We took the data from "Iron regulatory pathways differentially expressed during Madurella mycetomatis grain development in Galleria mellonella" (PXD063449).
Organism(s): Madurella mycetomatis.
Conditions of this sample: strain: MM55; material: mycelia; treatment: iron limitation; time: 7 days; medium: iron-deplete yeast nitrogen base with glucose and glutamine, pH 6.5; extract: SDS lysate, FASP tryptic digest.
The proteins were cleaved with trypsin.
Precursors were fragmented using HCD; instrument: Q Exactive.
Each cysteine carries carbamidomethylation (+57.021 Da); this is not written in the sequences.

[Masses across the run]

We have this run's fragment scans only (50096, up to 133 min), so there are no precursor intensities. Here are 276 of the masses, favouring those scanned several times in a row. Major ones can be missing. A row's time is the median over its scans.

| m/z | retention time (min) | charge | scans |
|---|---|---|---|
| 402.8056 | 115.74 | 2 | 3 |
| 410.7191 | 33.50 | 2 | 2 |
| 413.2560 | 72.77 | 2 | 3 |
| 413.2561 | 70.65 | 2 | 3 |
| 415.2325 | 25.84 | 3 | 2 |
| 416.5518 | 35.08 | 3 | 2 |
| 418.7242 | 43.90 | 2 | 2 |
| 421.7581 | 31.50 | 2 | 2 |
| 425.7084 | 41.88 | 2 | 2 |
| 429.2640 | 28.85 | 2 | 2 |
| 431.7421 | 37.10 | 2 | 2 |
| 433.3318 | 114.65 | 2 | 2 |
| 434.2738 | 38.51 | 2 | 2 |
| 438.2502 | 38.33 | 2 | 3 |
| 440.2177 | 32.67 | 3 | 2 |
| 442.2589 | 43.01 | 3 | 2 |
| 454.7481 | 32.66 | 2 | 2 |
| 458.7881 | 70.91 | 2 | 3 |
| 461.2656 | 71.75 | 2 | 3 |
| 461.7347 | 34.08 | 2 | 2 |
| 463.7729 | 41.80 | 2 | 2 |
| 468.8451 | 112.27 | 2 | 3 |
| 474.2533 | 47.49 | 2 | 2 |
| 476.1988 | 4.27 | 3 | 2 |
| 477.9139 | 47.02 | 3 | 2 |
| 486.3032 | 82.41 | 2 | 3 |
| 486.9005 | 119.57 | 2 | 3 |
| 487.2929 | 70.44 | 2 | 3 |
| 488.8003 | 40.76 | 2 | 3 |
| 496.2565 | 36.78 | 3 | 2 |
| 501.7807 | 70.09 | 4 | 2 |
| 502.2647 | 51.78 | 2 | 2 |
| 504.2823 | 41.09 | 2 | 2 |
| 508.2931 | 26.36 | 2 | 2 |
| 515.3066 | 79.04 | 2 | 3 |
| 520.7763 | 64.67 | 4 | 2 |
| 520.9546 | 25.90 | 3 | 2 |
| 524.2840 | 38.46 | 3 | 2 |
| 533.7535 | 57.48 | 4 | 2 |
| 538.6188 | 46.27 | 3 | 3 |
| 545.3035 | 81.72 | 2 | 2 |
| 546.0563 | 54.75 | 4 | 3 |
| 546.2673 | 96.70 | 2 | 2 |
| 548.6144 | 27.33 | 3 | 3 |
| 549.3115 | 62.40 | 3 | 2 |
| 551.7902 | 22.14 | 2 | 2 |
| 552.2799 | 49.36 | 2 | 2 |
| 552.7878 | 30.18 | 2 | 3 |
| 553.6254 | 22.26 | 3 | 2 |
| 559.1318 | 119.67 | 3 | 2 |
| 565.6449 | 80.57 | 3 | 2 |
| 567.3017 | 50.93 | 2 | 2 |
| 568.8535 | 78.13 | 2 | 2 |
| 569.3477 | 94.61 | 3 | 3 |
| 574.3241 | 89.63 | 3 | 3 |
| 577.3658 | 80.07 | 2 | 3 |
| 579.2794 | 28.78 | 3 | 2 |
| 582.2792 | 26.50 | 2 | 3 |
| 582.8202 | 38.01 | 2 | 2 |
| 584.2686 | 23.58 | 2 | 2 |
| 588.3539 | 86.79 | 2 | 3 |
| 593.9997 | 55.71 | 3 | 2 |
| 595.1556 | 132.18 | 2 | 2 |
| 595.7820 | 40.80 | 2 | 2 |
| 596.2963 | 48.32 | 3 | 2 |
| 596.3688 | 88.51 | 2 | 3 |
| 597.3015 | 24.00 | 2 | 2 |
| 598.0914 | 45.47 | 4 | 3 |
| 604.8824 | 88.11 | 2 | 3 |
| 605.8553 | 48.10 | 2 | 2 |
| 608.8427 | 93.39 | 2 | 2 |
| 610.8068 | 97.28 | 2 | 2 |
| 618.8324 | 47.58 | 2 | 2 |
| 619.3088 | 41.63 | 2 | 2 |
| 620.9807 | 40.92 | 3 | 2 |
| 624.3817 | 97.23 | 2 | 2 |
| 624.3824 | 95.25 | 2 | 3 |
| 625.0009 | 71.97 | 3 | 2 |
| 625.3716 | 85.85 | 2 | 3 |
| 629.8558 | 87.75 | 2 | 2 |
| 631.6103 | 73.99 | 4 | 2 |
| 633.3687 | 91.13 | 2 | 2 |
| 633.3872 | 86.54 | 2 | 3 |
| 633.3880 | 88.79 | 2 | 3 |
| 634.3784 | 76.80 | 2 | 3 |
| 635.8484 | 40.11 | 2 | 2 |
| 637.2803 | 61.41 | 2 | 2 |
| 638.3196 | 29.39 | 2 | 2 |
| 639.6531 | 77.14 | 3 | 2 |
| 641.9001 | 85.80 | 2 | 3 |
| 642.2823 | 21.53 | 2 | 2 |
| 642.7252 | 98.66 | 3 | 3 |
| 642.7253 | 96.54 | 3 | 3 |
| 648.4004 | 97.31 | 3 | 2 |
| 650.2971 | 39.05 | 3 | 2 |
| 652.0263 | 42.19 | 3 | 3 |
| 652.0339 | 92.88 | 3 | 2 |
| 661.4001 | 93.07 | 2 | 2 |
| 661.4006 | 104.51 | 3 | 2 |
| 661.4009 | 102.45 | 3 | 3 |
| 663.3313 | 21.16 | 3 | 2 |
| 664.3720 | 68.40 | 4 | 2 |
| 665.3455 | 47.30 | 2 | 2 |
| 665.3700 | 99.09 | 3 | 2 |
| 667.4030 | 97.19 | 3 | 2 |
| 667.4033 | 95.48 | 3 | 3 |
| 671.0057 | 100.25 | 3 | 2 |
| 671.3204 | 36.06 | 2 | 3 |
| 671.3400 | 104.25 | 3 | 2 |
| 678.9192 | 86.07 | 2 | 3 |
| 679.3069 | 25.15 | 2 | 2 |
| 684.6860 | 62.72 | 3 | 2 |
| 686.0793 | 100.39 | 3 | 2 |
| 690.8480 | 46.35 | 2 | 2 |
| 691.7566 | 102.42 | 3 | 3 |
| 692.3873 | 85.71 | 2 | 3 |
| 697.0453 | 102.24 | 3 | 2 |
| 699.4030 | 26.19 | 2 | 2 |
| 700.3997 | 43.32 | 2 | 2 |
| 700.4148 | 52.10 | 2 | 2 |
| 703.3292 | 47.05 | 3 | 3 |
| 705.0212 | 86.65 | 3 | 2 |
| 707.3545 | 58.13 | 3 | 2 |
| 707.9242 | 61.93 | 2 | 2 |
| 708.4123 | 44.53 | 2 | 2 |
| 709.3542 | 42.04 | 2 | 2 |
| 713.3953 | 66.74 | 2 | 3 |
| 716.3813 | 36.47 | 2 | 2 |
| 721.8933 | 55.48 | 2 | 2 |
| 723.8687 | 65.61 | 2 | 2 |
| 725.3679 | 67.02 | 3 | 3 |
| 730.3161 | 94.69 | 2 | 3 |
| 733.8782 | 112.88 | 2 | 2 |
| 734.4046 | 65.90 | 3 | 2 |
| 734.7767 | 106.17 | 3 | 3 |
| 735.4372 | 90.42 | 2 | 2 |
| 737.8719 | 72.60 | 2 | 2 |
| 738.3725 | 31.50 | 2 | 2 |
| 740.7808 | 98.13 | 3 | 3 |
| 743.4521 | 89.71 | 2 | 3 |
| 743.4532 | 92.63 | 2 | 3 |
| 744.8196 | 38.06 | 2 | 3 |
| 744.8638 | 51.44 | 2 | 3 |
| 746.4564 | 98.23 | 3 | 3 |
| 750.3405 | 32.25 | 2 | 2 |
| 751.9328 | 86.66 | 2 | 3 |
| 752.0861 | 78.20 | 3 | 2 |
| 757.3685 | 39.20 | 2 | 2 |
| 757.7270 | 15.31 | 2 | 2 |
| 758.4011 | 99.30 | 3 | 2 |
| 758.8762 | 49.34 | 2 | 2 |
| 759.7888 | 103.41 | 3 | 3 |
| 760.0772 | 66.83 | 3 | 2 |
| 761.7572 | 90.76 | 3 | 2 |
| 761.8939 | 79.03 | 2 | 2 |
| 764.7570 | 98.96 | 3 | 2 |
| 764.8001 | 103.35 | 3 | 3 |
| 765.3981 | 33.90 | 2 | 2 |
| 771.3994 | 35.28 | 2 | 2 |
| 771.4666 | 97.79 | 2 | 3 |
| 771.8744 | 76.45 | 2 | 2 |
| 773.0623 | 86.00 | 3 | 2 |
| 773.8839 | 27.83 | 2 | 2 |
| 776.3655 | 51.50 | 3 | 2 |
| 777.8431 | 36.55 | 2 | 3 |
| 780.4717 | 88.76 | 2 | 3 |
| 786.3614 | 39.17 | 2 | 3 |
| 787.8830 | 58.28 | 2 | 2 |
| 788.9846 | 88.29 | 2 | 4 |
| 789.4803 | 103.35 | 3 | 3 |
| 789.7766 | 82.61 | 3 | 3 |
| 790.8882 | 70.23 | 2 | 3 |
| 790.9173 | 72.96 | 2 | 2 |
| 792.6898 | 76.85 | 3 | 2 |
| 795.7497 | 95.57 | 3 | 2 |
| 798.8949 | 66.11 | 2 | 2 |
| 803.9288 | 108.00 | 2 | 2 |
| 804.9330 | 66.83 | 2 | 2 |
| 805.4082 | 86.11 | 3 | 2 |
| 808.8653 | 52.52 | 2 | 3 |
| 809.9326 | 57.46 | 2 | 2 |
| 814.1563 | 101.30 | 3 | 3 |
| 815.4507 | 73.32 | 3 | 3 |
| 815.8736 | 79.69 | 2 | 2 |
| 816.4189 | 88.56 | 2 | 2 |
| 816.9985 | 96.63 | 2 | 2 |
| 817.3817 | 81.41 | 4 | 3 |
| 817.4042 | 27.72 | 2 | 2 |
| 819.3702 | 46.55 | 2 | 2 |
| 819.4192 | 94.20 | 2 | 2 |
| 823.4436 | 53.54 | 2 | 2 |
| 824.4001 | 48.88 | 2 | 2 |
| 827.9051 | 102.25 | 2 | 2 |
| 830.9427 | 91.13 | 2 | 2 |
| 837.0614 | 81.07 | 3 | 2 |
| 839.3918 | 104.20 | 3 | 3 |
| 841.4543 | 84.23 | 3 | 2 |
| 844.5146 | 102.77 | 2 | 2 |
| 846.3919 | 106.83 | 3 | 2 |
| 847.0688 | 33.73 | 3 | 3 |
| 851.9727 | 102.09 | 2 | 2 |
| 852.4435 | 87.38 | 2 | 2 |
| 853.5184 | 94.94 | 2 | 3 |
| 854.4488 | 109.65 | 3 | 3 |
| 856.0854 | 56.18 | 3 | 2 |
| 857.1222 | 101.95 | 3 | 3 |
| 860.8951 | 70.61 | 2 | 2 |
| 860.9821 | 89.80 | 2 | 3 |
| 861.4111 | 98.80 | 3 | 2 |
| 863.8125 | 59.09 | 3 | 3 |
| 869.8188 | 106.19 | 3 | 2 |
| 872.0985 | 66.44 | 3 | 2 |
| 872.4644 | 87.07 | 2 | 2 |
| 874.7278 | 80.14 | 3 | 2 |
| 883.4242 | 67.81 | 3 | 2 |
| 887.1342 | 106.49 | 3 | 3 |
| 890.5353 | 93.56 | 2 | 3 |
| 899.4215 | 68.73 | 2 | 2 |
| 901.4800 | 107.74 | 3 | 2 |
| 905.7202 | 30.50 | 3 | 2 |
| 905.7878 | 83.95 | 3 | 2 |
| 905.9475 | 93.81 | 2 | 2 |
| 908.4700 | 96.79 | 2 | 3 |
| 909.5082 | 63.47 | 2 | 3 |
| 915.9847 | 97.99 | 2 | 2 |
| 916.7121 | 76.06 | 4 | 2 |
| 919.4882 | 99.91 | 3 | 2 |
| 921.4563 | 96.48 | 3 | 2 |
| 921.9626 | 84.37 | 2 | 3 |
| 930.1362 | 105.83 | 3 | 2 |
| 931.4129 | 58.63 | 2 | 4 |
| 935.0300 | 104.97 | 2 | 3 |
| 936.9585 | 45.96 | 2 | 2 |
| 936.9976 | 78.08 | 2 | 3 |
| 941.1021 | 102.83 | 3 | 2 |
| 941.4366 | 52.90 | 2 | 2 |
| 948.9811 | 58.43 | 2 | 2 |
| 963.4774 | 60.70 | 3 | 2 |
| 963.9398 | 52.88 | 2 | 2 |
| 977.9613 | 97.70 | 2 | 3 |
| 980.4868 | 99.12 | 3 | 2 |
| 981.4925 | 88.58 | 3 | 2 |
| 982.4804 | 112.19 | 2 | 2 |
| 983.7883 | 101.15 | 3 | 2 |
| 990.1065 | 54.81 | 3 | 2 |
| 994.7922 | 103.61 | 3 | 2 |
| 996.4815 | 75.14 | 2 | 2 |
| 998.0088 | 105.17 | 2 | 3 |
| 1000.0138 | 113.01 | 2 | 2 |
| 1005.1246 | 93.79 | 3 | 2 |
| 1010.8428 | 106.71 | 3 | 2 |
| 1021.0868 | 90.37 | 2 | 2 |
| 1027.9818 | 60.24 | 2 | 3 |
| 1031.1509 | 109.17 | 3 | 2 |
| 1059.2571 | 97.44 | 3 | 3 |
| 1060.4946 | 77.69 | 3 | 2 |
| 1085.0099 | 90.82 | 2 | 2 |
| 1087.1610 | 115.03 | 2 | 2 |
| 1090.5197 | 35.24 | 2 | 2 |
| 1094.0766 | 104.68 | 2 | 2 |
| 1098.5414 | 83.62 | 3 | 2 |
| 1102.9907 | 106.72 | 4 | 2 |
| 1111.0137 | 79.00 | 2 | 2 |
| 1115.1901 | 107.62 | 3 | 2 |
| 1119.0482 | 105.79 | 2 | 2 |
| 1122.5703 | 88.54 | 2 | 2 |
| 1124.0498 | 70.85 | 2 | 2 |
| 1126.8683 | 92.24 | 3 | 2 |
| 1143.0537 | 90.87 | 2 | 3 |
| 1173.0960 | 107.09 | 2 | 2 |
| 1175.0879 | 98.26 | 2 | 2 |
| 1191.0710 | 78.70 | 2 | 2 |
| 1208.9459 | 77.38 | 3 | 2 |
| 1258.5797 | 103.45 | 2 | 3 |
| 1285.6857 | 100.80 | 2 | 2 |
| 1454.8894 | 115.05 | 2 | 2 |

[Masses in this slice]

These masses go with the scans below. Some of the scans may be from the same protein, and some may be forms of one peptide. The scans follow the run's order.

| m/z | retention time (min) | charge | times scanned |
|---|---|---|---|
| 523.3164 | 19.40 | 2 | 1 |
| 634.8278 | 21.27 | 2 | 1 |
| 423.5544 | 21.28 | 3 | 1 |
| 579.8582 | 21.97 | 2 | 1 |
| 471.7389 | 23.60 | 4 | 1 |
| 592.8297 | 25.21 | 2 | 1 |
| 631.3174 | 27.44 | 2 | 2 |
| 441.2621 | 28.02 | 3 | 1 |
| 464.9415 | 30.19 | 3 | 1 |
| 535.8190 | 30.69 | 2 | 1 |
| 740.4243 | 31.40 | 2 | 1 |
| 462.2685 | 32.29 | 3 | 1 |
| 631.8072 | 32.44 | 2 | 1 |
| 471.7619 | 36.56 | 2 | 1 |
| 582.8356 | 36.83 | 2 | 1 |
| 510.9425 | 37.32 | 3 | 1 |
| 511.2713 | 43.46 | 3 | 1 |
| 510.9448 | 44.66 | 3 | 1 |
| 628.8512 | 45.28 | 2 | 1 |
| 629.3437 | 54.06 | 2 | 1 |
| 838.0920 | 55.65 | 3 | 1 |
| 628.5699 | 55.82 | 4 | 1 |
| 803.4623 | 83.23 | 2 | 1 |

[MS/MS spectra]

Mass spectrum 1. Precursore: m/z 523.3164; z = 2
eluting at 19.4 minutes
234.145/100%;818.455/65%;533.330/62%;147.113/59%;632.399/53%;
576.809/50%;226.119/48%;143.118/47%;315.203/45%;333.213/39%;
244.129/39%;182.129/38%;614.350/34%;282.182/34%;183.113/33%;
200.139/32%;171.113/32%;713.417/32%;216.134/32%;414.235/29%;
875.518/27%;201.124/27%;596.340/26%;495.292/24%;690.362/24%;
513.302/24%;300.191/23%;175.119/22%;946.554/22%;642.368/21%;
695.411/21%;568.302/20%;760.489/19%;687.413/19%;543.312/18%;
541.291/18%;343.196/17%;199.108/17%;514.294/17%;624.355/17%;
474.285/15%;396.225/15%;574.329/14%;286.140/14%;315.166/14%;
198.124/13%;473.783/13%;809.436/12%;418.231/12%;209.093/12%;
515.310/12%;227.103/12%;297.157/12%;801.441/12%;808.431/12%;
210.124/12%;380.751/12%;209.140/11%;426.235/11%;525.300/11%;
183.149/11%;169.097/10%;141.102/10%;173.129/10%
Matched peaks: 147.113 (y1); 234.145 (y2); 333.213 (y3); 533.330 (y5); 632.399 (y6); 760.489 (y7); 380.751 (y7 2+); 875.518 (y8); 946.554 (y9); 473.783 (y9 2+); 171.113 (b2); 286.140 (b3); 414.235 (b4); 513.302 (b5); 614.350 (b6); 713.417 (b7); 216.134 (y2-H2O); 315.203 (y3-H2O); 396.225 (b4-H2O); 495.292 (b5-H2O); 596.340 (b6-H2O); 695.411 (b7-H2O); 143.118 (a2); 173.129 (int. VT-CO); 183.113 (int. VT-H2O); 201.124 (int. VT); 244.129 (int. DK); 282.182 (int. VTV-H2O); 300.191 (int. VTV); 315.166 (int. ADK); 343.196 (int. DKV); 474.285 (y9 2+ isotope)
Top hit: VADKVTVVSK
Confidence in the match: confident
Competing matches: none close
Source protein: Heat shock protein 90 (MMYC01_207924, A0A175VT02)

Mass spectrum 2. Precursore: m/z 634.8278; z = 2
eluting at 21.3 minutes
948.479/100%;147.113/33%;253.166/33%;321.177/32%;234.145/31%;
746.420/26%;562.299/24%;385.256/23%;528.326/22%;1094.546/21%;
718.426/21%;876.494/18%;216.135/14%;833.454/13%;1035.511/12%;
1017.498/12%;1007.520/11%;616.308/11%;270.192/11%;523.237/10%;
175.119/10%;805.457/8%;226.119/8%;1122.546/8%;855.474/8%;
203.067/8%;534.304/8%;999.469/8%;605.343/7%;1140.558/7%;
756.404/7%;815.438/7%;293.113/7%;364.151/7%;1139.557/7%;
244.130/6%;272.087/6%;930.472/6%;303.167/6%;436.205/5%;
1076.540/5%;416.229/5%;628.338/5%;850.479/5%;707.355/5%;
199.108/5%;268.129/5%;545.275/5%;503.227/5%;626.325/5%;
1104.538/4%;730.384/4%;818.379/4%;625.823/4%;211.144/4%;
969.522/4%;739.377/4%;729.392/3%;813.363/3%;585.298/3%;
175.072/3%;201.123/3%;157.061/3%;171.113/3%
Matched peaks: 147.113 (y1); 234.145 (y2); 321.177 (y3); 436.205 (y4); 523.237 (y5); 707.355 (y7); 999.469 (y9); 270.192 (b2); 562.299 (b4); 746.420 (b6); 833.454 (b7); 948.479 (b8); 1035.511 (b9); 1122.546 (b10); 216.135 (y2-H2O); 303.167 (y3-H2O); 253.166 (b2-NH3); 416.229 (b3-NH3); 545.275 (b4-NH3); 616.308 (b5-NH3); 729.392 (b6-NH3); 815.438 (b7-H2O); 930.472 (b8-H2O); 1017.498 (b9-H2O); 1104.538 (b10-H2O); 534.304 (a4); 718.426 (a6); 805.457 (a7); 1007.520 (a9); 1094.546 (a10); 625.823 (prec-H2O 2+); 157.061 (int. SS-H2O); 175.072 (int. SS); 201.123 (int. LS); 203.067 (int. SD); 293.113 (int. YE); 364.151 (int. YEA); 626.325 (prec-H2O 2+ isotope)
Top hit: IRYEALSDSSK
Confidence in the match: confident
Competing matches: none close
Source protein: Heat shock protein 90 (MMYC01_207924, A0A175VT02)

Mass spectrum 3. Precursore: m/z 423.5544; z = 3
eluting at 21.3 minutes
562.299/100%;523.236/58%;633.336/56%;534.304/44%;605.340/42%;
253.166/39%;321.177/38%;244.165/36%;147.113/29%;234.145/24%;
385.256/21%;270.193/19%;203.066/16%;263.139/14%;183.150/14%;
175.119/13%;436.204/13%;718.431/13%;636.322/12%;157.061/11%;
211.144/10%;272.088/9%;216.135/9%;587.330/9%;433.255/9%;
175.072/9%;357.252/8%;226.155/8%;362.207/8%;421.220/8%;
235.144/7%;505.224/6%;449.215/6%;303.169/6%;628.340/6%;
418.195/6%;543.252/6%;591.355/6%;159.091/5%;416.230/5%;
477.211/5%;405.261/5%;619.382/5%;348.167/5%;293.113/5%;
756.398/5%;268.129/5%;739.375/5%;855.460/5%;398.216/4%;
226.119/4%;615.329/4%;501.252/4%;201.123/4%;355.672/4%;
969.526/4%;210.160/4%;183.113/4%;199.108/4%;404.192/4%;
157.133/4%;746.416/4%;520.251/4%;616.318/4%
The same neutral mass as scan 2, at another charge and at about the same time. Recurring here: scan 2's b2, b4, b6, y1, y2, y3, y4 and y5.
Matched peaks: 147.113 (y1); 234.145 (y2); 321.177 (y3); 436.204 (y4); 523.236 (y5); 636.322 (y6); 270.193 (b2); 433.255 (b3); 562.299 (b4); 633.336 (b5); 746.416 (b6); 216.135 (y2-H2O); 303.169 (y3-H2O); 418.195 (y4-H2O); 505.224 (y5-H2O); 253.166 (b2-NH3); 416.230 (b3-NH3); 615.329 (b5-H2O); 405.261 (a3); 534.304 (a4); 605.340 (a5); 157.061 (int. SS-H2O); 175.072 (int. SS); 183.113 (int. LS-H2O); 201.123 (int. LS); 203.066 (int. SD); 293.113 (int. YE); 449.215 (int. RYE); 520.251 (int. RYEA)
Top hit: IRYEALSDSSK
Confidence in the match: confident
Competing matches: none close
Source protein: Heat shock protein 90 (MMYC01_207924, A0A175VT02)

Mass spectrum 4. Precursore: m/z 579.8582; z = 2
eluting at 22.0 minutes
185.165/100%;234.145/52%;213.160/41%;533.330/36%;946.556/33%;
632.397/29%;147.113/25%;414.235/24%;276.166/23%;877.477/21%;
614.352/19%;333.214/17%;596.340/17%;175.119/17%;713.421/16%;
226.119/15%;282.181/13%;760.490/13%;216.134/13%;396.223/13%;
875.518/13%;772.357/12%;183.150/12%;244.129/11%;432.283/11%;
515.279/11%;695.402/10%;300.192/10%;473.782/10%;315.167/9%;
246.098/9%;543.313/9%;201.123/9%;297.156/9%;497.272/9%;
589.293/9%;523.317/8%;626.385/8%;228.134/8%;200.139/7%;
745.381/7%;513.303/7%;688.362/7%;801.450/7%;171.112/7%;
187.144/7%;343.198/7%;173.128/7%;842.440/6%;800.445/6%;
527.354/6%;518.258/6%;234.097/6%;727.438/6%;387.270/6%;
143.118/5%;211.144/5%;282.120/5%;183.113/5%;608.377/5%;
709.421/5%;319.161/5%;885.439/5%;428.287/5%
Compared with scan 1, this peptide measures about 113.08 Da heavier. The peaks in common include scan 1's y2, y3, y5, y6, y7, y8, y9 and y9 2+. Moved by the same mass: scan 1's b5 to 626.385 (b6 here), b6 to 727.438 (b7 here).
Matched peaks: 147.113 (y1); 234.145 (y2); 333.214 (y3); 432.283 (y4); 533.330 (y5); 632.397 (y6); 760.490 (y7); 875.518 (y8); 946.556 (y9); 473.782 (y9 2+); 523.317 (y10 2+); 213.160 (b2); 626.385 (b6); 727.438 (b7); 216.134 (y2-H2O); 608.377 (b6-H2O); 709.421 (b7-H2O); 185.165 (a2); 143.118 (int. VA-CO); 171.112 (int. VA); 173.128 (int. VT-CO); 183.113 (int. VT-H2O); 201.123 (int. VT); 244.129 (int. DK); 282.181 (int. VTV-H2O); 300.192 (int. VTV); 315.167 (int. ADK); 343.198 (int. DKV); 414.235 (int. VADK); 428.287 (int. KVTV)
Top hit: LVADKVTVVSK
Confidence in the match: confident
Competing matches: none close
Source protein: Heat shock protein 90 (MMYC01_207924, A0A175VT02)

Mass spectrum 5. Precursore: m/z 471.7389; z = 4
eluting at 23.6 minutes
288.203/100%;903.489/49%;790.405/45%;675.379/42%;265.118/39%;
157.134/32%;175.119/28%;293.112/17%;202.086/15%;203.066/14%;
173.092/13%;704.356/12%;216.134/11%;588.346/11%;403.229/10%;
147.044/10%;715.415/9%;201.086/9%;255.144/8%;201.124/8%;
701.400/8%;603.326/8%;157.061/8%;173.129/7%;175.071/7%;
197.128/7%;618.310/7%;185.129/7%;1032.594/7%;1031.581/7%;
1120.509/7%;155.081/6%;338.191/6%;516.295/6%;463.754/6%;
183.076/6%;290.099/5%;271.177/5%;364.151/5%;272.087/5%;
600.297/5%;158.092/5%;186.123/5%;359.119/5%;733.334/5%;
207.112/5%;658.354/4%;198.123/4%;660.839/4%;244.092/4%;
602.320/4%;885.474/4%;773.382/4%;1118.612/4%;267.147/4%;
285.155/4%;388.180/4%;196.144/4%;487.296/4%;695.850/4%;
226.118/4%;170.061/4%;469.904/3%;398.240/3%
Matched peaks: 175.119 (y1); 288.203 (y2); 403.229 (y3); 588.346 (y5); 675.379 (y6); 338.191 (y6 2+); 790.405 (y7); 903.489 (y8); 1031.581 (y9); 516.295 (y9 2+); 1118.612 (y10); 603.326 (y11 2+); 660.839 (y12 2+); 704.356 (y13 2+); 469.904 (y13 3+); 293.112 (b2); 364.151 (b3); 158.092 (y1-NH3); 271.177 (y2-NH3); 658.354 (y6-NH3); 773.382 (y7-NH3); 885.474 (y8-H2O); 265.118 (a2); 157.061 (int. SS-H2O); 157.134 (int. AL-CO); 173.092 (int. EA-CO); 173.129 (int. LS-CO); 175.071 (int. SS); 183.076 (int. EA-H2O); 185.129 (int. AL); 186.123 (int. GK); 198.123 (int. SK-H2O); 201.086 (int. EA); 201.124 (int. LS); 203.066 (int. SD); 216.134 (int. SK); 272.087 (int. SDS-H2O); 290.099 (int. SDS); 388.180 (int. DSGK)
Top hit: YEALSDSSKLDSGKDLR
Confidence in the match: confident
Competing matches: none close
Source protein: Heat shock protein 90 (MMYC01_207924, A0A175VT02)

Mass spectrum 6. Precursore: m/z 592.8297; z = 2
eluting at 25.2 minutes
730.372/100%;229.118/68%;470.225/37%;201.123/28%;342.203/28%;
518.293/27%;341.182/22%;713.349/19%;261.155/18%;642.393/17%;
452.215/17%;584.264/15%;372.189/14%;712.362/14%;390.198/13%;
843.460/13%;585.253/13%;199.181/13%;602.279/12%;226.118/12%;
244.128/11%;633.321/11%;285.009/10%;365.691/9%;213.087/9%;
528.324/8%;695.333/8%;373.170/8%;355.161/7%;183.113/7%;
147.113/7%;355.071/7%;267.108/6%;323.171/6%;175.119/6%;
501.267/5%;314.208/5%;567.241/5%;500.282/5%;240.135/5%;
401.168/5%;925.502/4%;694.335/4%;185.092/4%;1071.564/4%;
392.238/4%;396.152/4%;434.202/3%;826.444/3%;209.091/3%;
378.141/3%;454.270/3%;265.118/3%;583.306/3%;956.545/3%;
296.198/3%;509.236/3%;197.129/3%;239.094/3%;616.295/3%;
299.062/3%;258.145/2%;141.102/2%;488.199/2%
Matched peaks: 147.113 (y1); 261.155 (y2); 390.198 (y3); 518.293 (y4); 633.321 (y5); 730.372 (y6); 365.691 (y6 2+); 843.460 (y7); 956.545 (y8); 1071.564 (y9); 229.118 (b2); 342.203 (b3); 244.128 (y2-NH3); 372.189 (y3-H2O); 373.170 (y3-NH3); 500.282 (y4-H2O); 501.267 (y4-NH3); 616.295 (y5-NH3); 712.362 (y6-H2O); 713.349 (y6-NH3); 201.123 (a2); 314.208 (a3); 185.092 (int. PD-CO); 213.087 (int. PD); 240.135 (int. KE-H2O); 258.145 (int. KE); 341.182 (int. PDK); 470.225 (int. PDKE); 584.264 (int. PDKEN)
Top hit: IDIIPDKENK
Confidence in the match: confident
Competing matches: none close
Source protein: Heat shock protein 90 (MMYC01_207924, A0A175VT02)

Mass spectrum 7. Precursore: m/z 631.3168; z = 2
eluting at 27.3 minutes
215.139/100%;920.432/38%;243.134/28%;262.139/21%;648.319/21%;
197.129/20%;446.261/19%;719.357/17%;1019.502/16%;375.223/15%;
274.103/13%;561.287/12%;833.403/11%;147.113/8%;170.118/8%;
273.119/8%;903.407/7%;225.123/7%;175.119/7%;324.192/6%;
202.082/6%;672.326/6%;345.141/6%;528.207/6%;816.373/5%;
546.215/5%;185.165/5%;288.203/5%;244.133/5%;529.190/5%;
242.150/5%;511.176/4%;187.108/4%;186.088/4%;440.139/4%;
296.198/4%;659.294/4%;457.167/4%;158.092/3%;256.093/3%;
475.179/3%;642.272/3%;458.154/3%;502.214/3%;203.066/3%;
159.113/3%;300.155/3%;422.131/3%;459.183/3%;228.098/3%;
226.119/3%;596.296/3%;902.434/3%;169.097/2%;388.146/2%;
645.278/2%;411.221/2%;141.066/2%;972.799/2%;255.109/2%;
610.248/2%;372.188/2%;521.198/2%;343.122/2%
Matched peaks: 147.113 (y1); 262.139 (y2); 375.223 (y3); 446.261 (y4); 561.287 (y5); 648.319 (y6); 719.357 (y7); 833.403 (y8); 920.432 (y9); 1019.502 (y10); 243.134 (b2); 816.373 (b8); 903.407 (y9-NH3); 225.123 (b2-H2O); 324.192 (b3-H2O); 411.221 (b4-H2O); 215.139 (a2); 158.092 (int. NA-CO); 159.113 (int. VS-CO); 169.097 (int. VS-H2O); 186.088 (int. NA); 187.108 (int. VS); 202.082 (int. SN); 203.066 (int. SD); 255.109 (int. SNA-H2O); 256.093 (int. ASD-H2O); 273.119 (int. SNA); 274.103 (int. ASD); 300.155 (int. DAL); 345.141 (int. ASDA); 372.188 (int. VSNA); 388.146 (int. NASD)
Top hit: EIVSNASDALDK
Confidence in the match: confident
Competing matches: none close
Source protein: Heat shock protein 90 (MMYC01_207924, A0A175VT02)

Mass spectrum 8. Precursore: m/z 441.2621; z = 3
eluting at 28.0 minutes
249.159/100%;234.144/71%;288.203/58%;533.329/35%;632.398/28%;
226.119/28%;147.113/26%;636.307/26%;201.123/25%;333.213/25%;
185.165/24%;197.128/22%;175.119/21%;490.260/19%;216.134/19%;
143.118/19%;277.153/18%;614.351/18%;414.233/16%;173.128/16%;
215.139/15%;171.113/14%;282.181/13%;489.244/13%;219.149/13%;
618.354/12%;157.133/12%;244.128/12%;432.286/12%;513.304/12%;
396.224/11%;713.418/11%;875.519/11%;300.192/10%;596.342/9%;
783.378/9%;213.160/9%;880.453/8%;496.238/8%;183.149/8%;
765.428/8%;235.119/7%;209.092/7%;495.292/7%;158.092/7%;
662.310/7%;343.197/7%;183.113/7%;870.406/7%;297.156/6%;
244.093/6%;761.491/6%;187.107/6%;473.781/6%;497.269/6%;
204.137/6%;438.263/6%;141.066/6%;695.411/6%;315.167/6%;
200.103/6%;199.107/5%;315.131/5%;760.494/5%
Compared with scan 4, the neutral mass is about 163.06 Da heavier. The peaks in common include that scan's y2, y3, y4, y5, y6, y7, y8 and y9 2+.
Matched peaks: 147.113 (y1); 234.144 (y2); 333.213 (y3); 432.286 (y4); 533.329 (y5); 632.398 (y6); 760.494 (y7); 875.519 (y8); 438.263 (y8 2+); 473.781 (y9 2+); 277.153 (b2); 216.134 (y2-H2O); 249.159 (a2); 282.181 (int. VTV-H2O); 300.192 (int. VTV); 315.167 (int. ADK); 343.197 (int. DKV); 414.233 (int. VADK)
Top hit: YLVADKVTVVSK
Confidence in the match: confident
Competing matches: none close
Source protein: Heat shock protein 90 (MMYC01_207924, A0A175VT02)

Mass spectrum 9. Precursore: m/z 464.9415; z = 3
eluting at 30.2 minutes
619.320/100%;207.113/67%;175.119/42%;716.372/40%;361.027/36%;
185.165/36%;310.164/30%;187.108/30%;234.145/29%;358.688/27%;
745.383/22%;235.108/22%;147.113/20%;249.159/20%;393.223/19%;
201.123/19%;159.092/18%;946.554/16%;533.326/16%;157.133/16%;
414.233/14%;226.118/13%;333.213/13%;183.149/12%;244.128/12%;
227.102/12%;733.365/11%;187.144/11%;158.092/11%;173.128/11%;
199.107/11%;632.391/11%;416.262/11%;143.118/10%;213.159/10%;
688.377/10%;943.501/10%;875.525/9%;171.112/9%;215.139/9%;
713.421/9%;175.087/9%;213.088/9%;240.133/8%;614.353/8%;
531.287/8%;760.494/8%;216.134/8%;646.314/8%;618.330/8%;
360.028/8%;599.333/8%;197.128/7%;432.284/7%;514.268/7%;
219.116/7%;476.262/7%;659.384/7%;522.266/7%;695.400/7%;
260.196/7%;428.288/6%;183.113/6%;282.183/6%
Compared with scan 8, this peptide measures about 71.04 Da heavier. Shared peaks include that scan's y1, y2, y3, y4, y5, y6, y7 and y8.
Matched peaks: 147.113 (y1); 234.145 (y2); 333.213 (y3); 432.284 (y4); 533.326 (y5); 632.391 (y6); 760.494 (y7); 875.525 (y8); 946.554 (y9); 235.108 (b2); 216.134 (y2-H2O); 207.113 (a2); 414.233 (int. VADK); 428.288 (int. KVTV)
Top hit: AYLVADKVTVVSK
Confidence in the match: confident
Competing matches: none close
Source protein: Heat shock protein 90 (MMYC01_207924, A0A175VT02)

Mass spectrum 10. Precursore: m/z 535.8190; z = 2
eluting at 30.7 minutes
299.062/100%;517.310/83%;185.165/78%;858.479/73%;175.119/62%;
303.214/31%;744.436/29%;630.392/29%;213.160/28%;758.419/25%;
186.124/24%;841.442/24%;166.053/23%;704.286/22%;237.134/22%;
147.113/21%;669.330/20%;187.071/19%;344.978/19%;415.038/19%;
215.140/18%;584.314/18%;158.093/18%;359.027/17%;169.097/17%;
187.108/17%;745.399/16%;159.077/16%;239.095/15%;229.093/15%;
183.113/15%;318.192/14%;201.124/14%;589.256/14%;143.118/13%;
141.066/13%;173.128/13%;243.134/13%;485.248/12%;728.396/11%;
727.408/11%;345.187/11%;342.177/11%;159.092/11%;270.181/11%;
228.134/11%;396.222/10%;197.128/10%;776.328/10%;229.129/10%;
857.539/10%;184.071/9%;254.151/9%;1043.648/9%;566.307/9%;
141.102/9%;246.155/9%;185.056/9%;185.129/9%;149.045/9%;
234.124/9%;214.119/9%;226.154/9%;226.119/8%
Matched peaks: 175.119 (y1); 246.155 (y2); 517.310 (y5); 630.392 (y6); 744.436 (y7); 858.479 (y8); 213.160 (b2); 158.093 (y1-NH3); 229.129 (y2-NH3); 727.408 (y7-NH3); 185.165 (a2); 342.177 (int. NNL)
Top hit: LVNNLGTIAR
Confidence in the match: confident
Competing matches: none close
Source protein: Heat shock protein 90 (MMYC01_207924, A0A175VT02)

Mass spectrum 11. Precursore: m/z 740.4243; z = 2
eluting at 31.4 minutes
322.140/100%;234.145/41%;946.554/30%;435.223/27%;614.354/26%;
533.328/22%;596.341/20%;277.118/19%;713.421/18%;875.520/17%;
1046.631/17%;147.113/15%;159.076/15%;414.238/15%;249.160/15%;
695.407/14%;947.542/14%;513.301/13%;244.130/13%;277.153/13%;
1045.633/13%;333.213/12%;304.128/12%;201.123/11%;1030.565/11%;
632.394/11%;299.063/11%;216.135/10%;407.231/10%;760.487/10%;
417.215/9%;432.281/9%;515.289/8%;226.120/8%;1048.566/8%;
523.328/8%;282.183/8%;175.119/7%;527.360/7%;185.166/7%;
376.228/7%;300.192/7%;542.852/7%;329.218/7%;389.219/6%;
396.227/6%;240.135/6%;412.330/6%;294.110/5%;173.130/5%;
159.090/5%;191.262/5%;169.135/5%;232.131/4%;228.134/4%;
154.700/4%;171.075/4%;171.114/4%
Against scan 9, this peptide measures about 87.03 Da heavier. Recurring here: scan 9's y2, y3, y4, y5, y6, y7, y8 and y9. Shifted by that mass: that scan's b2 to 322.140 (b3 here).
Matched peaks: 147.113 (y1); 234.145 (y2); 333.213 (y3); 432.281 (y4); 533.328 (y5); 632.394 (y6); 760.487 (y7); 875.520 (y8); 946.554 (y9); 1045.633 (y10); 159.076 (b2); 322.140 (b3); 435.223 (b4); 1048.566 (b10); 216.135 (y2-H2O); 304.128 (b3-H2O); 417.215 (b4-H2O); 1030.565 (b10-H2O); 407.231 (a4); 171.114 (int. VA); 173.130 (int. VT-CO); 201.123 (int. VT); 244.130 (int. DK); 249.160 (int. YL-CO); 277.153 (int. YL); 282.183 (int. VTV-H2O); 300.192 (int. VTV); 329.218 (int. KVT)
Top hit: SAYLVADKVTVVSK
Confidence in the match: confident
Competing matches: none close
Source protein: Heat shock protein 90 (MMYC01_207924, A0A175VT02)

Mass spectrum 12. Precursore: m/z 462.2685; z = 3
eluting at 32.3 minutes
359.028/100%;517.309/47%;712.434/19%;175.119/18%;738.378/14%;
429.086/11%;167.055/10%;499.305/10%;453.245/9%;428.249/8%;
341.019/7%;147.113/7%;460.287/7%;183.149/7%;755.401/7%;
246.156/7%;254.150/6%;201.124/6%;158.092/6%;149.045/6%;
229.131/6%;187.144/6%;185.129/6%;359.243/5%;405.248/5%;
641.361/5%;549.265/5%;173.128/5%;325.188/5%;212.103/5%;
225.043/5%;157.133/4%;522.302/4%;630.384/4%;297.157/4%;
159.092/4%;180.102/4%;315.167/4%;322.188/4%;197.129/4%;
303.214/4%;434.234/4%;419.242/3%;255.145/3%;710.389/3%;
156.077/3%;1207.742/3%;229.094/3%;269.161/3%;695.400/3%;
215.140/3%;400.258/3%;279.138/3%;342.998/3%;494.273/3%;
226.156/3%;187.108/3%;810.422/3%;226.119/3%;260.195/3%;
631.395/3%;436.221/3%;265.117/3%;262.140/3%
Against scan 10, the neutral mass is about 314.16 Da heavier. Shared peaks include that scan's y1, y2 and y5.
Matched peaks: 175.119 (y1); 246.156 (y2); 359.243 (y3); 460.287 (y4); 517.309 (y5); 315.167 (b3); 428.249 (b4); 641.361 (b6); 755.401 (b7); 158.092 (y1-NH3); 229.131 (y2-NH3); 297.157 (b3-H2O); 738.378 (b7-NH3); 400.258 (a4)
Top hit: KADLVNNLGTIAR
Confidence in the match: confident
Competing matches: none close
Source protein: Heat shock protein 90 (MMYC01_207924, A0A175VT02)

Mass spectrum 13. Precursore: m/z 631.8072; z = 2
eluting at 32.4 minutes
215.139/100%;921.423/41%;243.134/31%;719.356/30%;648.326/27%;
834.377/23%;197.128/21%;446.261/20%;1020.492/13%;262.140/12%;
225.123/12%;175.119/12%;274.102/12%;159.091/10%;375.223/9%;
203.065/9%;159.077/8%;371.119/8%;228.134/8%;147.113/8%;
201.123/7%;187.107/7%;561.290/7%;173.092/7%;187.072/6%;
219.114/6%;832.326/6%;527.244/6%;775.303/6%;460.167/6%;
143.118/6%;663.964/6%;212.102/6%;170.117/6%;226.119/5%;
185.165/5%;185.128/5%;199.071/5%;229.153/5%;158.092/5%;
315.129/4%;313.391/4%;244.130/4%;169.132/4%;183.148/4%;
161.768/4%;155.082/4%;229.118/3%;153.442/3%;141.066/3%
Against scan 7, this peptide measures about 0.98 Da heavier. The peaks in common include that scan's b2, y1, y2, y3, y4, y5, y6 and y7. Shifted by that mass: that scan's y8 to 834.377, y9 to 921.423, y10 to 1020.492.
Matched peaks: 147.113 (y1); 262.140 (y2); 375.223 (y3); 446.261 (y4); 561.290 (y5); 648.326 (y6); 719.356 (y7); 834.377 (y8); 921.423 (y9); 1020.492 (y10); 243.134 (b2); 244.130 (y2-H2O); 225.123 (b2-H2O); 215.139 (a2); 141.066 (int. AS-H2O); 159.077 (int. AS); 185.128 (int. AL); 187.072 (int. N(+0.98)A); 187.107 (int. VS); 201.123 (int. LD-CO); 203.065 (int. SN(+0.98)); 229.118 (int. LD); 274.102 (int. SN(+0.98)A)
Top hit: EIVSN(+0.98)ASDALDK
Confidence in the match: confident
Competing matches: none close
Source protein: Heat shock protein 90 (MMYC01_207924, A0A175VT02)

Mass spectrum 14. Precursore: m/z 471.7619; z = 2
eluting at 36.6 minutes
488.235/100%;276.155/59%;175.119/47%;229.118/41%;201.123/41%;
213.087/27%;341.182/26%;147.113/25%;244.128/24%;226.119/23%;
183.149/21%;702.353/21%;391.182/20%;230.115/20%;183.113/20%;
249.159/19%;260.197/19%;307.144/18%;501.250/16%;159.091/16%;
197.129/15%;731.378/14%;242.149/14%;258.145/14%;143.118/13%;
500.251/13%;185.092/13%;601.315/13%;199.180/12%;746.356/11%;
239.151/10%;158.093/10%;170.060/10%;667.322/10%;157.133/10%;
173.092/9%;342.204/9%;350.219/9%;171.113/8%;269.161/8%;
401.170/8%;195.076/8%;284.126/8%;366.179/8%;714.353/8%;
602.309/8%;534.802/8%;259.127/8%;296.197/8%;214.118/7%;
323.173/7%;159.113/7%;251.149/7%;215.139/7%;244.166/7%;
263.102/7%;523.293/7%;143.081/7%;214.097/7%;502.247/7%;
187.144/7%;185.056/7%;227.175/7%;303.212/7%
Against scan 6, the neutral mass is about 242.14 Da lighter. Shared peaks include scan 6's b2 and b3. Moved by the same mass: scan 6's y4 to 276.155 (y2 here), y5 to 391.182 (y3 here), y6 to 488.235 (y4 here), y7 to 601.315 (y5 here).
Matched peaks: 276.155 (y2); 391.182 (y3); 488.235 (y4); 601.315 (y5); 229.118 (b2); 342.204 (b3); 258.145 (y2-H2O); 259.127 (y2-NH3); 201.123 (a2); 341.182 (int. PDK)
Top hit: IDIIPDKE
Confidence in the match: confident
Competing matches: none close
Source protein: Heat shock protein 90 (MMYC01_207924, A0A175VT02)

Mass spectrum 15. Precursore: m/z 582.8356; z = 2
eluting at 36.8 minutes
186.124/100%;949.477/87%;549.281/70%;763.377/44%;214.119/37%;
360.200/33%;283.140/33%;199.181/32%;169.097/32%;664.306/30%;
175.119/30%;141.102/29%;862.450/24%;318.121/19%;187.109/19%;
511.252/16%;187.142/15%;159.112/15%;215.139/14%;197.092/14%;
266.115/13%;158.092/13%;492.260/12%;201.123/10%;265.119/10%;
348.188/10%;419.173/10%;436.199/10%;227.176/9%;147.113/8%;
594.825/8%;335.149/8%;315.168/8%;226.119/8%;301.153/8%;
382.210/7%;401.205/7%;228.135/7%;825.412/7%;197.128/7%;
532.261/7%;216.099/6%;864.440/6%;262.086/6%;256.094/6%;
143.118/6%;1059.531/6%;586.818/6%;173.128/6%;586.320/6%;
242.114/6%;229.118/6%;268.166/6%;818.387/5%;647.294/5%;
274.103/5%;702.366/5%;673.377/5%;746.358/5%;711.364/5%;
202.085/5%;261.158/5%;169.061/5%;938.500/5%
Matched peaks: 147.113 (y1); 261.158 (y2); 348.188 (y3); 511.252 (y4); 711.364 (y6); 825.412 (y7); 938.500 (y8); 227.176 (b2); 199.181 (a2)
Top hit: LIINTVYSNK
Confidence in the match: fairly confident
Competing matches: none close
Source protein: Heat shock protein 90 (MMYC01_207924, A0A175VT02)

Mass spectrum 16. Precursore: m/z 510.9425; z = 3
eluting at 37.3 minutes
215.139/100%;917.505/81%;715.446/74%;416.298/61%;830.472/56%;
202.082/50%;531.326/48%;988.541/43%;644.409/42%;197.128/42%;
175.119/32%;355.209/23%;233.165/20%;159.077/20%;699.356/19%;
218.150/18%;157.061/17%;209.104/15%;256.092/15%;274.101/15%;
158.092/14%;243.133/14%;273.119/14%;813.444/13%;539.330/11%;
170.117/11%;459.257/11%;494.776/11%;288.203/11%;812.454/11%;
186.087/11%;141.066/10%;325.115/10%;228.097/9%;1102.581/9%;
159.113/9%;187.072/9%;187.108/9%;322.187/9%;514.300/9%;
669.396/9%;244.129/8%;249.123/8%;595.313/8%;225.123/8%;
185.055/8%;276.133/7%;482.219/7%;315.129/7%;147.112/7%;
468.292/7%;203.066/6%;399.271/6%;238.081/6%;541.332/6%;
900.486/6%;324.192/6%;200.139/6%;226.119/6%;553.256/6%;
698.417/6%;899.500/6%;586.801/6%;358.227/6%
Relative to scan 7, this peptide measures about 269.19 Da heavier. Recurring here: that scan's b2. Moved by the same mass: that scan's y1 to 416.298 (y3 here), y2 to 531.326 (y4 here), y3 to 644.409 (y5 here), y4 to 715.446 (y6 here), y5 to 830.472 (y7 here).
Matched peaks: 175.119 (y1); 288.203 (y2); 416.298 (y3); 531.326 (y4); 644.409 (y5); 715.446 (y6); 358.227 (y6 2+); 830.472 (y7); 917.505 (y8); 459.257 (y8 2+); 988.541 (y9); 494.776 (y9 2+); 1102.581 (y10); 595.313 (y11 2+); 243.133 (b2); 158.092 (y1-NH3); 399.271 (y3-NH3); 200.139 (y3-NH3 2+); 514.300 (y4-NH3); 698.417 (y6-NH3); 813.444 (y7-NH3); 899.500 (y8-H2O); 900.486 (y8-NH3); 586.801 (y11-NH3 2+); 225.123 (b2-H2O); 324.192 (b3-H2O); 215.139 (a2); 141.066 (int. AS-H2O); 159.077 (int. AS); 159.113 (int. VS-CO); 185.055 (int. SD-H2O); 186.087 (int. NA); 187.072 (int. DA); 187.108 (int. VS); 202.082 (int. SN); 203.066 (int. SD); 244.129 (int. DK); 256.092 (int. ASD-H2O); 273.119 (int. SNA); 274.101 (int. ASD)
Top hit: EIVSNASDALDKIR
Confidence in the match: confident
Competing matches: none close
Source protein: Heat shock protein 90 (MMYC01_207924, A0A175VT02)

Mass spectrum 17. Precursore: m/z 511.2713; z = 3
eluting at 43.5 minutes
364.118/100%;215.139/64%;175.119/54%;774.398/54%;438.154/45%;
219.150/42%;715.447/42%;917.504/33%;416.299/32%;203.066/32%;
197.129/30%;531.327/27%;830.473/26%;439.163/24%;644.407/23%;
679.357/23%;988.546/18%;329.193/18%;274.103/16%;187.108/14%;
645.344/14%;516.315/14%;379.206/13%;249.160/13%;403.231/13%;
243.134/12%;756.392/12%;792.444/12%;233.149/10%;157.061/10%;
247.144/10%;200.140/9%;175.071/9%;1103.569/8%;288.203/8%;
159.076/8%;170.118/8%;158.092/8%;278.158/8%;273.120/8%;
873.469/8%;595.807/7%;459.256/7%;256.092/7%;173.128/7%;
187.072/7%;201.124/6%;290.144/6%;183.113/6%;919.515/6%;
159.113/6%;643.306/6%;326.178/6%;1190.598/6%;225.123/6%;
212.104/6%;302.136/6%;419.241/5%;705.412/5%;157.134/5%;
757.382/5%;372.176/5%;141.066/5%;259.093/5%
Relative to scan 16, the neutral mass is about 0.99 Da heavier. Recurring here: scan 16's y3, y4, y5, y6, y7, y8, y8 2+ and y9. Shifted by that mass, divided by the ion's charge: that scan's y10 to 1103.569, y11 2+ to 595.807.
Matched peaks: 175.119 (y1); 288.203 (y2); 416.299 (y3); 531.327 (y4); 644.407 (y5); 715.447 (y6); 830.473 (y7); 917.504 (y8); 459.256 (y8 2+); 988.546 (y9); 1103.569 (y10); 1190.598 (y11); 595.807 (y11 2+); 645.344 (y12 2+); 243.134 (b2); 158.092 (y1-NH3); 200.140 (y3-NH3 2+); 225.123 (b2-H2O); 215.139 (a2); 141.066 (int. AS-H2O); 159.076 (int. AS); 159.113 (int. VS-CO); 175.071 (int. SN(+0.98)-CO); 187.072 (int. N(+0.98)A); 187.108 (int. VS); 203.066 (int. SN(+0.98)); 256.092 (int. SN(+0.98)A-H2O); 274.103 (int. SN(+0.98)A); 302.136 (int. VSN(+0.98))
Top hit: EIVSN(+0.98)ASDALDKIR
Confidence in the match: confident
Competing matches: none close
Source protein: Heat shock protein 90 (MMYC01_207924, A0A175VT02)

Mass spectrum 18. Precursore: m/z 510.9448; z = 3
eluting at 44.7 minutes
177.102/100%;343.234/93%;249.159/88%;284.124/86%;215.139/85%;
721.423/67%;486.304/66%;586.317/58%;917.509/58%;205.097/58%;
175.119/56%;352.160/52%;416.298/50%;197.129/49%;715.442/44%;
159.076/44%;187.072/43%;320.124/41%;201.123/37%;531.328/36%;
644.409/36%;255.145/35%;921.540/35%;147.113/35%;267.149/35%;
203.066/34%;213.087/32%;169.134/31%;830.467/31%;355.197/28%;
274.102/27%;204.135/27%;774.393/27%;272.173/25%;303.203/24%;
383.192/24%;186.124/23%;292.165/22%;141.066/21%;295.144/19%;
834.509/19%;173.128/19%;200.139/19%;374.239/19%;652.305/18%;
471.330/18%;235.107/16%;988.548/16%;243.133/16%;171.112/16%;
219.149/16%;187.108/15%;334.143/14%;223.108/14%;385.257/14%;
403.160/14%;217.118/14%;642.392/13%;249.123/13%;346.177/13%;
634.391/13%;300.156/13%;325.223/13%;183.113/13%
The same precursor as scan 16, but 7 min later. Shared peaks include scan 16's y1, y3, y4, y5, y6, y7, y8 and y9.
Matched peaks: 175.119 (y1); 416.298 (y3); 531.328 (y4); 644.409 (y5); 715.442 (y6); 830.467 (y7); 917.509 (y8); 988.548 (y9); 243.133 (b2); 200.139 (y3-NH3 2+); 586.317 (y11-H2O 2+); 215.139 (a2); 274.102 (int. ASD); 300.156 (int. DAL)
Top hit: EIVSNASDALDKIR
Confidence in the match: fairly confident
Competing matches: none close
Source protein: Heat shock protein 90 (MMYC01_207924, A0A175VT02)

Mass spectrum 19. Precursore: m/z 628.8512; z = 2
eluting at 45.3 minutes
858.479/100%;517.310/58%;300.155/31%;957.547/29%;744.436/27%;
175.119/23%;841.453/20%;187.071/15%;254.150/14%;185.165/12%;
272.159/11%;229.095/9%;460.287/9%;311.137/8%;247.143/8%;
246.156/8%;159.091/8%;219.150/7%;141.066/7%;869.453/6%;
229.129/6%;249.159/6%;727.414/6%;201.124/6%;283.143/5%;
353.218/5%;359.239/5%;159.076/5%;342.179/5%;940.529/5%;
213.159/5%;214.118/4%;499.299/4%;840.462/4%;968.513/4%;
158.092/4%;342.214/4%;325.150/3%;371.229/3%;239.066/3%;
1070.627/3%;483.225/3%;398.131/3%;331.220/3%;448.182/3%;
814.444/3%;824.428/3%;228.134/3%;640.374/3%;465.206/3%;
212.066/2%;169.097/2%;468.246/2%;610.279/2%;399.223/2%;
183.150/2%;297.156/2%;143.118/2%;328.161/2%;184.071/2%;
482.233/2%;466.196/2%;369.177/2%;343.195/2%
Compared with scan 12, this peptide measures about 128.10 Da lighter. The peaks in common include that scan's y1, y2, y3, y4 and y5. Shifted by that mass: that scan's b3 to 187.071 (b2 here), b4 to 300.155 (b3 here).
Matched peaks: 175.119 (y1); 246.156 (y2); 359.239 (y3); 460.287 (y4); 517.310 (y5); 744.436 (y7); 858.479 (y8); 957.547 (y9); 1070.627 (y10); 187.071 (b2); 300.155 (b3); 399.223 (b4); 158.092 (y1-NH3); 229.129 (y2-NH3); 342.214 (y3-NH3); 499.299 (y5-H2O); 727.414 (y7-NH3); 840.462 (y8-H2O); 841.453 (y8-NH3); 940.529 (y9-NH3); 610.279 (b6-NH3); 159.076 (a2); 272.159 (a3); 371.229 (a4); 185.165 (int. LV-CO); 213.159 (int. LV); 214.118 (int. VN); 228.134 (int. NL); 229.095 (int. NN); 328.161 (int. VNN); 342.179 (int. NNL); 343.195 (int. GTIA)
Top hit: ADLVNNLGTIAR
Confidence in the match: confident
Competing matches: none close
Source protein: Heat shock protein 90 (MMYC01_207924, A0A175VT02)

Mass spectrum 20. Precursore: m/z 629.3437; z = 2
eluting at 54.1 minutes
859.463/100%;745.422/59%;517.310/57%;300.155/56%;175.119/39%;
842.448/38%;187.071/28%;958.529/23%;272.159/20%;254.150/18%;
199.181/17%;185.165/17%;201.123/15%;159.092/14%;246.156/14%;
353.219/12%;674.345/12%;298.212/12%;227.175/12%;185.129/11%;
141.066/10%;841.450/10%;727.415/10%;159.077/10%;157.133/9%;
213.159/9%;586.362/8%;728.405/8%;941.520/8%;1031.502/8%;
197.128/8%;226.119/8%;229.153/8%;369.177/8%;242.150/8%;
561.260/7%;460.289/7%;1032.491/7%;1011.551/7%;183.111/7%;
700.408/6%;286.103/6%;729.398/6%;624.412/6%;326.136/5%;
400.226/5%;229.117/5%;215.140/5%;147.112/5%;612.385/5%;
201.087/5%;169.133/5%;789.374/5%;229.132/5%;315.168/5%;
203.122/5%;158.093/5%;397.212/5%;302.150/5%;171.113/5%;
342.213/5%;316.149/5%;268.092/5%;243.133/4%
Against scan 19, the neutral mass is about 0.99 Da heavier. Recurring here: scan 19's b2, b3, y1, y2, y4 and y5. Moved by the same mass: scan 19's y7 to 745.422, y8 to 859.463, y9 to 958.529.
Matched peaks: 175.119 (y1); 246.156 (y2); 460.289 (y4); 517.310 (y5); 745.422 (y7); 859.463 (y8); 958.529 (y9); 187.071 (b2); 300.155 (b3); 158.093 (y1-NH3); 229.132 (y2-NH3); 342.213 (y3-NH3); 612.385 (y6-H2O); 727.415 (y7-H2O); 841.450 (y8-H2O); 159.077 (a2); 272.159 (a3); 157.133 (int. IA-CO); 171.113 (int. LG); 185.129 (int. IA); 185.165 (int. LV-CO); 197.128 (int. TI-H2O); 201.123 (int. DL-CO); 213.159 (int. LV); 215.140 (int. TI); 229.117 (int. DL)
Top hit: ADLVNN(+0.98)LGTIAR
Confidence in the match: fairly confident
Competing matches: none close
Source protein: Heat shock protein 90 (MMYC01_207924, A0A175VT02)

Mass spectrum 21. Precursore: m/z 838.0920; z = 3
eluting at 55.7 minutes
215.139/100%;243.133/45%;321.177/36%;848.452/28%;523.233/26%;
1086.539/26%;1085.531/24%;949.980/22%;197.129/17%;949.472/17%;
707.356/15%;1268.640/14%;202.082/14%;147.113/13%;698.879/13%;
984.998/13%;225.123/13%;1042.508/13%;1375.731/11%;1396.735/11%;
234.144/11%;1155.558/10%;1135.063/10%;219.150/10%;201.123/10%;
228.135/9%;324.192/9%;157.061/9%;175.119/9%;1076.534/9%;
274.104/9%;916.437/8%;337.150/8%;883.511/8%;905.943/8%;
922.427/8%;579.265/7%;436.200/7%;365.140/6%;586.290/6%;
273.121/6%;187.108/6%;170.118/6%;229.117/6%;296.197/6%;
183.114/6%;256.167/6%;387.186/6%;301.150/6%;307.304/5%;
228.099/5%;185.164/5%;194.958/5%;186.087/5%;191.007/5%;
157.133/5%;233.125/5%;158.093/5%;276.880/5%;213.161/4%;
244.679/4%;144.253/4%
Matched peaks: 147.113 (y1); 234.144 (y2); 321.177 (y3); 436.200 (y4); 523.233 (y5); 707.356 (y7); 1155.558 (y10); 1268.640 (y11); 1396.735 (y12); 698.879 (y12 2+); 848.452 (y15 2+); 949.472 (y17 2+); 984.998 (y18 2+); 1085.531 (y20 2+); 1135.063 (y21 2+); 243.133 (b2); 1076.534 (y20-H2O 2+); 225.123 (b2-H2O); 324.192 (b3-H2O); 215.139 (a2); 158.093 (int. NA-CO); 183.114 (int. LS-H2O); 186.087 (int. NA); 187.108 (int. VS); 201.123 (int. LS); 202.082 (int. SN); 229.117 (int. LD); 274.104 (int. ASD); 301.150 (int. VSN); 387.186 (int. SDAL); 949.980 (y17 2+ isotope)
Top hit: EIVSNASDALDKIRYEALSDSSK with an M+1 precursor
Confidence in the match: confident
Competing matches: none close
Source protein: Heat shock protein 90 (MMYC01_207924, A0A175VT02)

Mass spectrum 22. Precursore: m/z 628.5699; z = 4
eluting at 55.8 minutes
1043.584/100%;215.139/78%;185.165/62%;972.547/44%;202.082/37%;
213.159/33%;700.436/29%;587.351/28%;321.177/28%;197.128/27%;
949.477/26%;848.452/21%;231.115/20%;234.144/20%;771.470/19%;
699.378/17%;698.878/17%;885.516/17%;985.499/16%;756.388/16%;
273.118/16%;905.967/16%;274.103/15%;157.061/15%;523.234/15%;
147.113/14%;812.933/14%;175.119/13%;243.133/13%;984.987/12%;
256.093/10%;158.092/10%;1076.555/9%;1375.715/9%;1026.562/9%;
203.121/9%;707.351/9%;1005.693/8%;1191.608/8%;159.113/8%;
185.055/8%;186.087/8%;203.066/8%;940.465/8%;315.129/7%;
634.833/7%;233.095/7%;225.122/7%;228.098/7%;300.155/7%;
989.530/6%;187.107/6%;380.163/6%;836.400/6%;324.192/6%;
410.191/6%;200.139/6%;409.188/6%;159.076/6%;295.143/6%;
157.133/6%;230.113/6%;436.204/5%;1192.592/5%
Compared with scan 16, the neutral mass is about 980.44 Da heavier. Recurring here: scan 16's b2. Shifted by that mass, divided by the ion's charge: that scan's y6 2+ to 848.452 (y15 2+ here), y8 2+ to 949.477 (y17 2+ here), y9 2+ to 984.987 (y18 2+ here).
Matched peaks: 147.113 (y1); 234.144 (y2); 321.177 (y3); 436.204 (y4); 523.234 (y5); 707.351 (y7); 836.400 (y8); 634.833 (y11 2+); 698.878 (y12 2+); 756.388 (y13 2+); 812.933 (y14 2+); 848.452 (y15 2+); 905.967 (y16 2+); 949.477 (y17 2+); 984.987 (y18 2+); 1191.608 (y22 2+); 243.133 (b2); 410.191 (y8-NH3 2+); 940.465 (y17-H2O 2+); 225.122 (b2-H2O); 324.192 (b3-H2O); 215.139 (a2); 256.093 (int. ASD-H2O); 273.118 (int. SNA); 274.103 (int. ASD); 300.155 (int. DAL); 699.378 (y12 2+ isotope)
Top hit: EIVSNASDALDKIRYEALSDSSK
Confidence in the match: confident
Competing matches: none close
Source protein: Heat shock protein 90 (MMYC01_207924, A0A175VT02)
Likely co-fragmented peptide: VIASNALGELIR/2 at m/z 628.37, with 175.119 (y1); 213.159 (b2); 587.351 (y5); 700.436 (y6); 771.470 (y7); 885.516 (y8); 972.547 (y9); 1043.584 (y10)

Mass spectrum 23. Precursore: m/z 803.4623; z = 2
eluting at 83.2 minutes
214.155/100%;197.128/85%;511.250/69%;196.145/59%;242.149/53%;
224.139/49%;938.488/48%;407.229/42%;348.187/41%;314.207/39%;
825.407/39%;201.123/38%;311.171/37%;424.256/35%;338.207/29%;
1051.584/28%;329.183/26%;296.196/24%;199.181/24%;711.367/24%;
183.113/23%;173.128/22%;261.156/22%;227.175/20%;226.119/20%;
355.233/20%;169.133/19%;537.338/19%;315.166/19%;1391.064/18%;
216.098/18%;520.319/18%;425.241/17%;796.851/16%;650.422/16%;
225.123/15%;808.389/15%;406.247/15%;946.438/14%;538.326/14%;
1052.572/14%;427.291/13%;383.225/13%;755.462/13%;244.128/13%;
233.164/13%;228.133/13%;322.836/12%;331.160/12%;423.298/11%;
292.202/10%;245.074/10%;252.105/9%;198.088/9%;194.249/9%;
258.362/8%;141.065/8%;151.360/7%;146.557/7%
Relative to scan 15, this peptide measures about 441.25 Da heavier. Recurring here: that scan's y2, y3, y4, y6, y7 and y8.
Matched peaks: 261.156 (y2); 348.187 (y3); 511.250 (y4); 711.367 (y6); 825.407 (y7); 938.488 (y8); 1051.584 (y9); 242.149 (b2); 355.233 (b3); 244.128 (y2-NH3); 331.160 (y3-NH3); 808.389 (y7-NH3); 224.139 (b2-H2O); 225.123 (b2-NH3); 338.207 (b3-NH3); 424.256 (b4-H2O); 425.241 (b4-NH3); 537.338 (b5-H2O); 538.326 (b5-NH3); 650.422 (b6-H2O); 214.155 (a2); 173.128 (int. LS-CO); 183.113 (int. LS-H2O); 198.088 (int. NT-H2O); 199.181 (int. LL-CO); 201.123 (int. LS); 216.098 (int. NT); 227.175 (int. LL); 228.133 (int. IN); 296.196 (int. LLS-H2O); 311.171 (int. INT-H2O); 314.207 (int. LLS); 315.166 (int. NTV); 329.183 (int. INT); 427.291 (int. LLSL)
Top hit: QLLSLIINTVYSNK
Confidence in the match: confident
Competing matches: none close
Source protein: Heat shock protein 90 (MMYC01_207924, A0A175VT02)

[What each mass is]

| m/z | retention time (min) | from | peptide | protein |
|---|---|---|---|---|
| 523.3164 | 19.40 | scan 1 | VADKVTVVSK | Heat shock protein 90 (A0A175VT02) |
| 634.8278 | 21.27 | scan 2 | IRYEALSDSSK | Heat shock protein 90 (A0A175VT02) |
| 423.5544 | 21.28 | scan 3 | IRYEALSDSSK | Heat shock protein 90 (A0A175VT02) |
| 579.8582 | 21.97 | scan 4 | LVADKVTVVSK | Heat shock protein 90 (A0A175VT02) |
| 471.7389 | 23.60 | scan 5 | YEALSDSSKLDSGKDLR | Heat shock protein 90 (A0A175VT02) |
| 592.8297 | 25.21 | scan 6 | IDIIPDKENK | Heat shock protein 90 (A0A175VT02) |
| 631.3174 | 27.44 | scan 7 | EIVSNASDALDK | Heat shock protein 90 (A0A175VT02) |
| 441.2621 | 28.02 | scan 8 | YLVADKVTVVSK | Heat shock protein 90 (A0A175VT02) |
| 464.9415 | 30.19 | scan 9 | AYLVADKVTVVSK | Heat shock protein 90 (A0A175VT02) |
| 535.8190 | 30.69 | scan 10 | LVNNLGTIAR | Heat shock protein 90 (A0A175VT02) |
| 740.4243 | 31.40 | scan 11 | SAYLVADKVTVVSK | Heat shock protein 90 (A0A175VT02) |
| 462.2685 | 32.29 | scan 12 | KADLVNNLGTIAR | Heat shock protein 90 (A0A175VT02) |
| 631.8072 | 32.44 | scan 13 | EIVSN(+0.98)ASDALDK | Heat shock protein 90 (A0A175VT02) |
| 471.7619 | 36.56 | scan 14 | IDIIPDKE | Heat shock protein 90 (A0A175VT02) |
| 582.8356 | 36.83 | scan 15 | LIINTVYSNK | Heat shock protein 90 (A0A175VT02) |
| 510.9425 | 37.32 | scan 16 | EIVSNASDALDKIR | Heat shock protein 90 (A0A175VT02) |
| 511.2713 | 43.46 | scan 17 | EIVSN(+0.98)ASDALDKIR | Heat shock protein 90 (A0A175VT02) |
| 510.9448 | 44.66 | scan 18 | EIVSNASDALDKIR | Heat shock protein 90 (A0A175VT02) |
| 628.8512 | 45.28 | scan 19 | ADLVNNLGTIAR | Heat shock protein 90 (A0A175VT02) |
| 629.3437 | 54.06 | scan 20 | ADLVNN(+0.98)LGTIAR | Heat shock protein 90 (A0A175VT02) |
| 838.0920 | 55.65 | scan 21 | EIVSNASDALDKIRYEALSDSSK with an M+1 precursor | Heat shock protein 90 (A0A175VT02) |
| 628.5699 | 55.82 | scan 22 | EIVSNASDALDKIRYEALSDSSK | Heat shock protein 90 (A0A175VT02) |
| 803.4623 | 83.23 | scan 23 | QLLSLIINTVYSNK | Heat shock protein 90 (A0A175VT02) |

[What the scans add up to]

- Scans 1, 2, 3, 4, 5, 6, 7, 8, 9, 10, 11, 12, 13, 14, 15, 16, 17, 18, 19, 20, 21, 22 and 23: 17 peptides of Heat shock protein 90 (MMYC01_207924, A0A175VT02). These scans cover residues 13-26, 32-72, 85-97 and 125-138 of its 703 residues.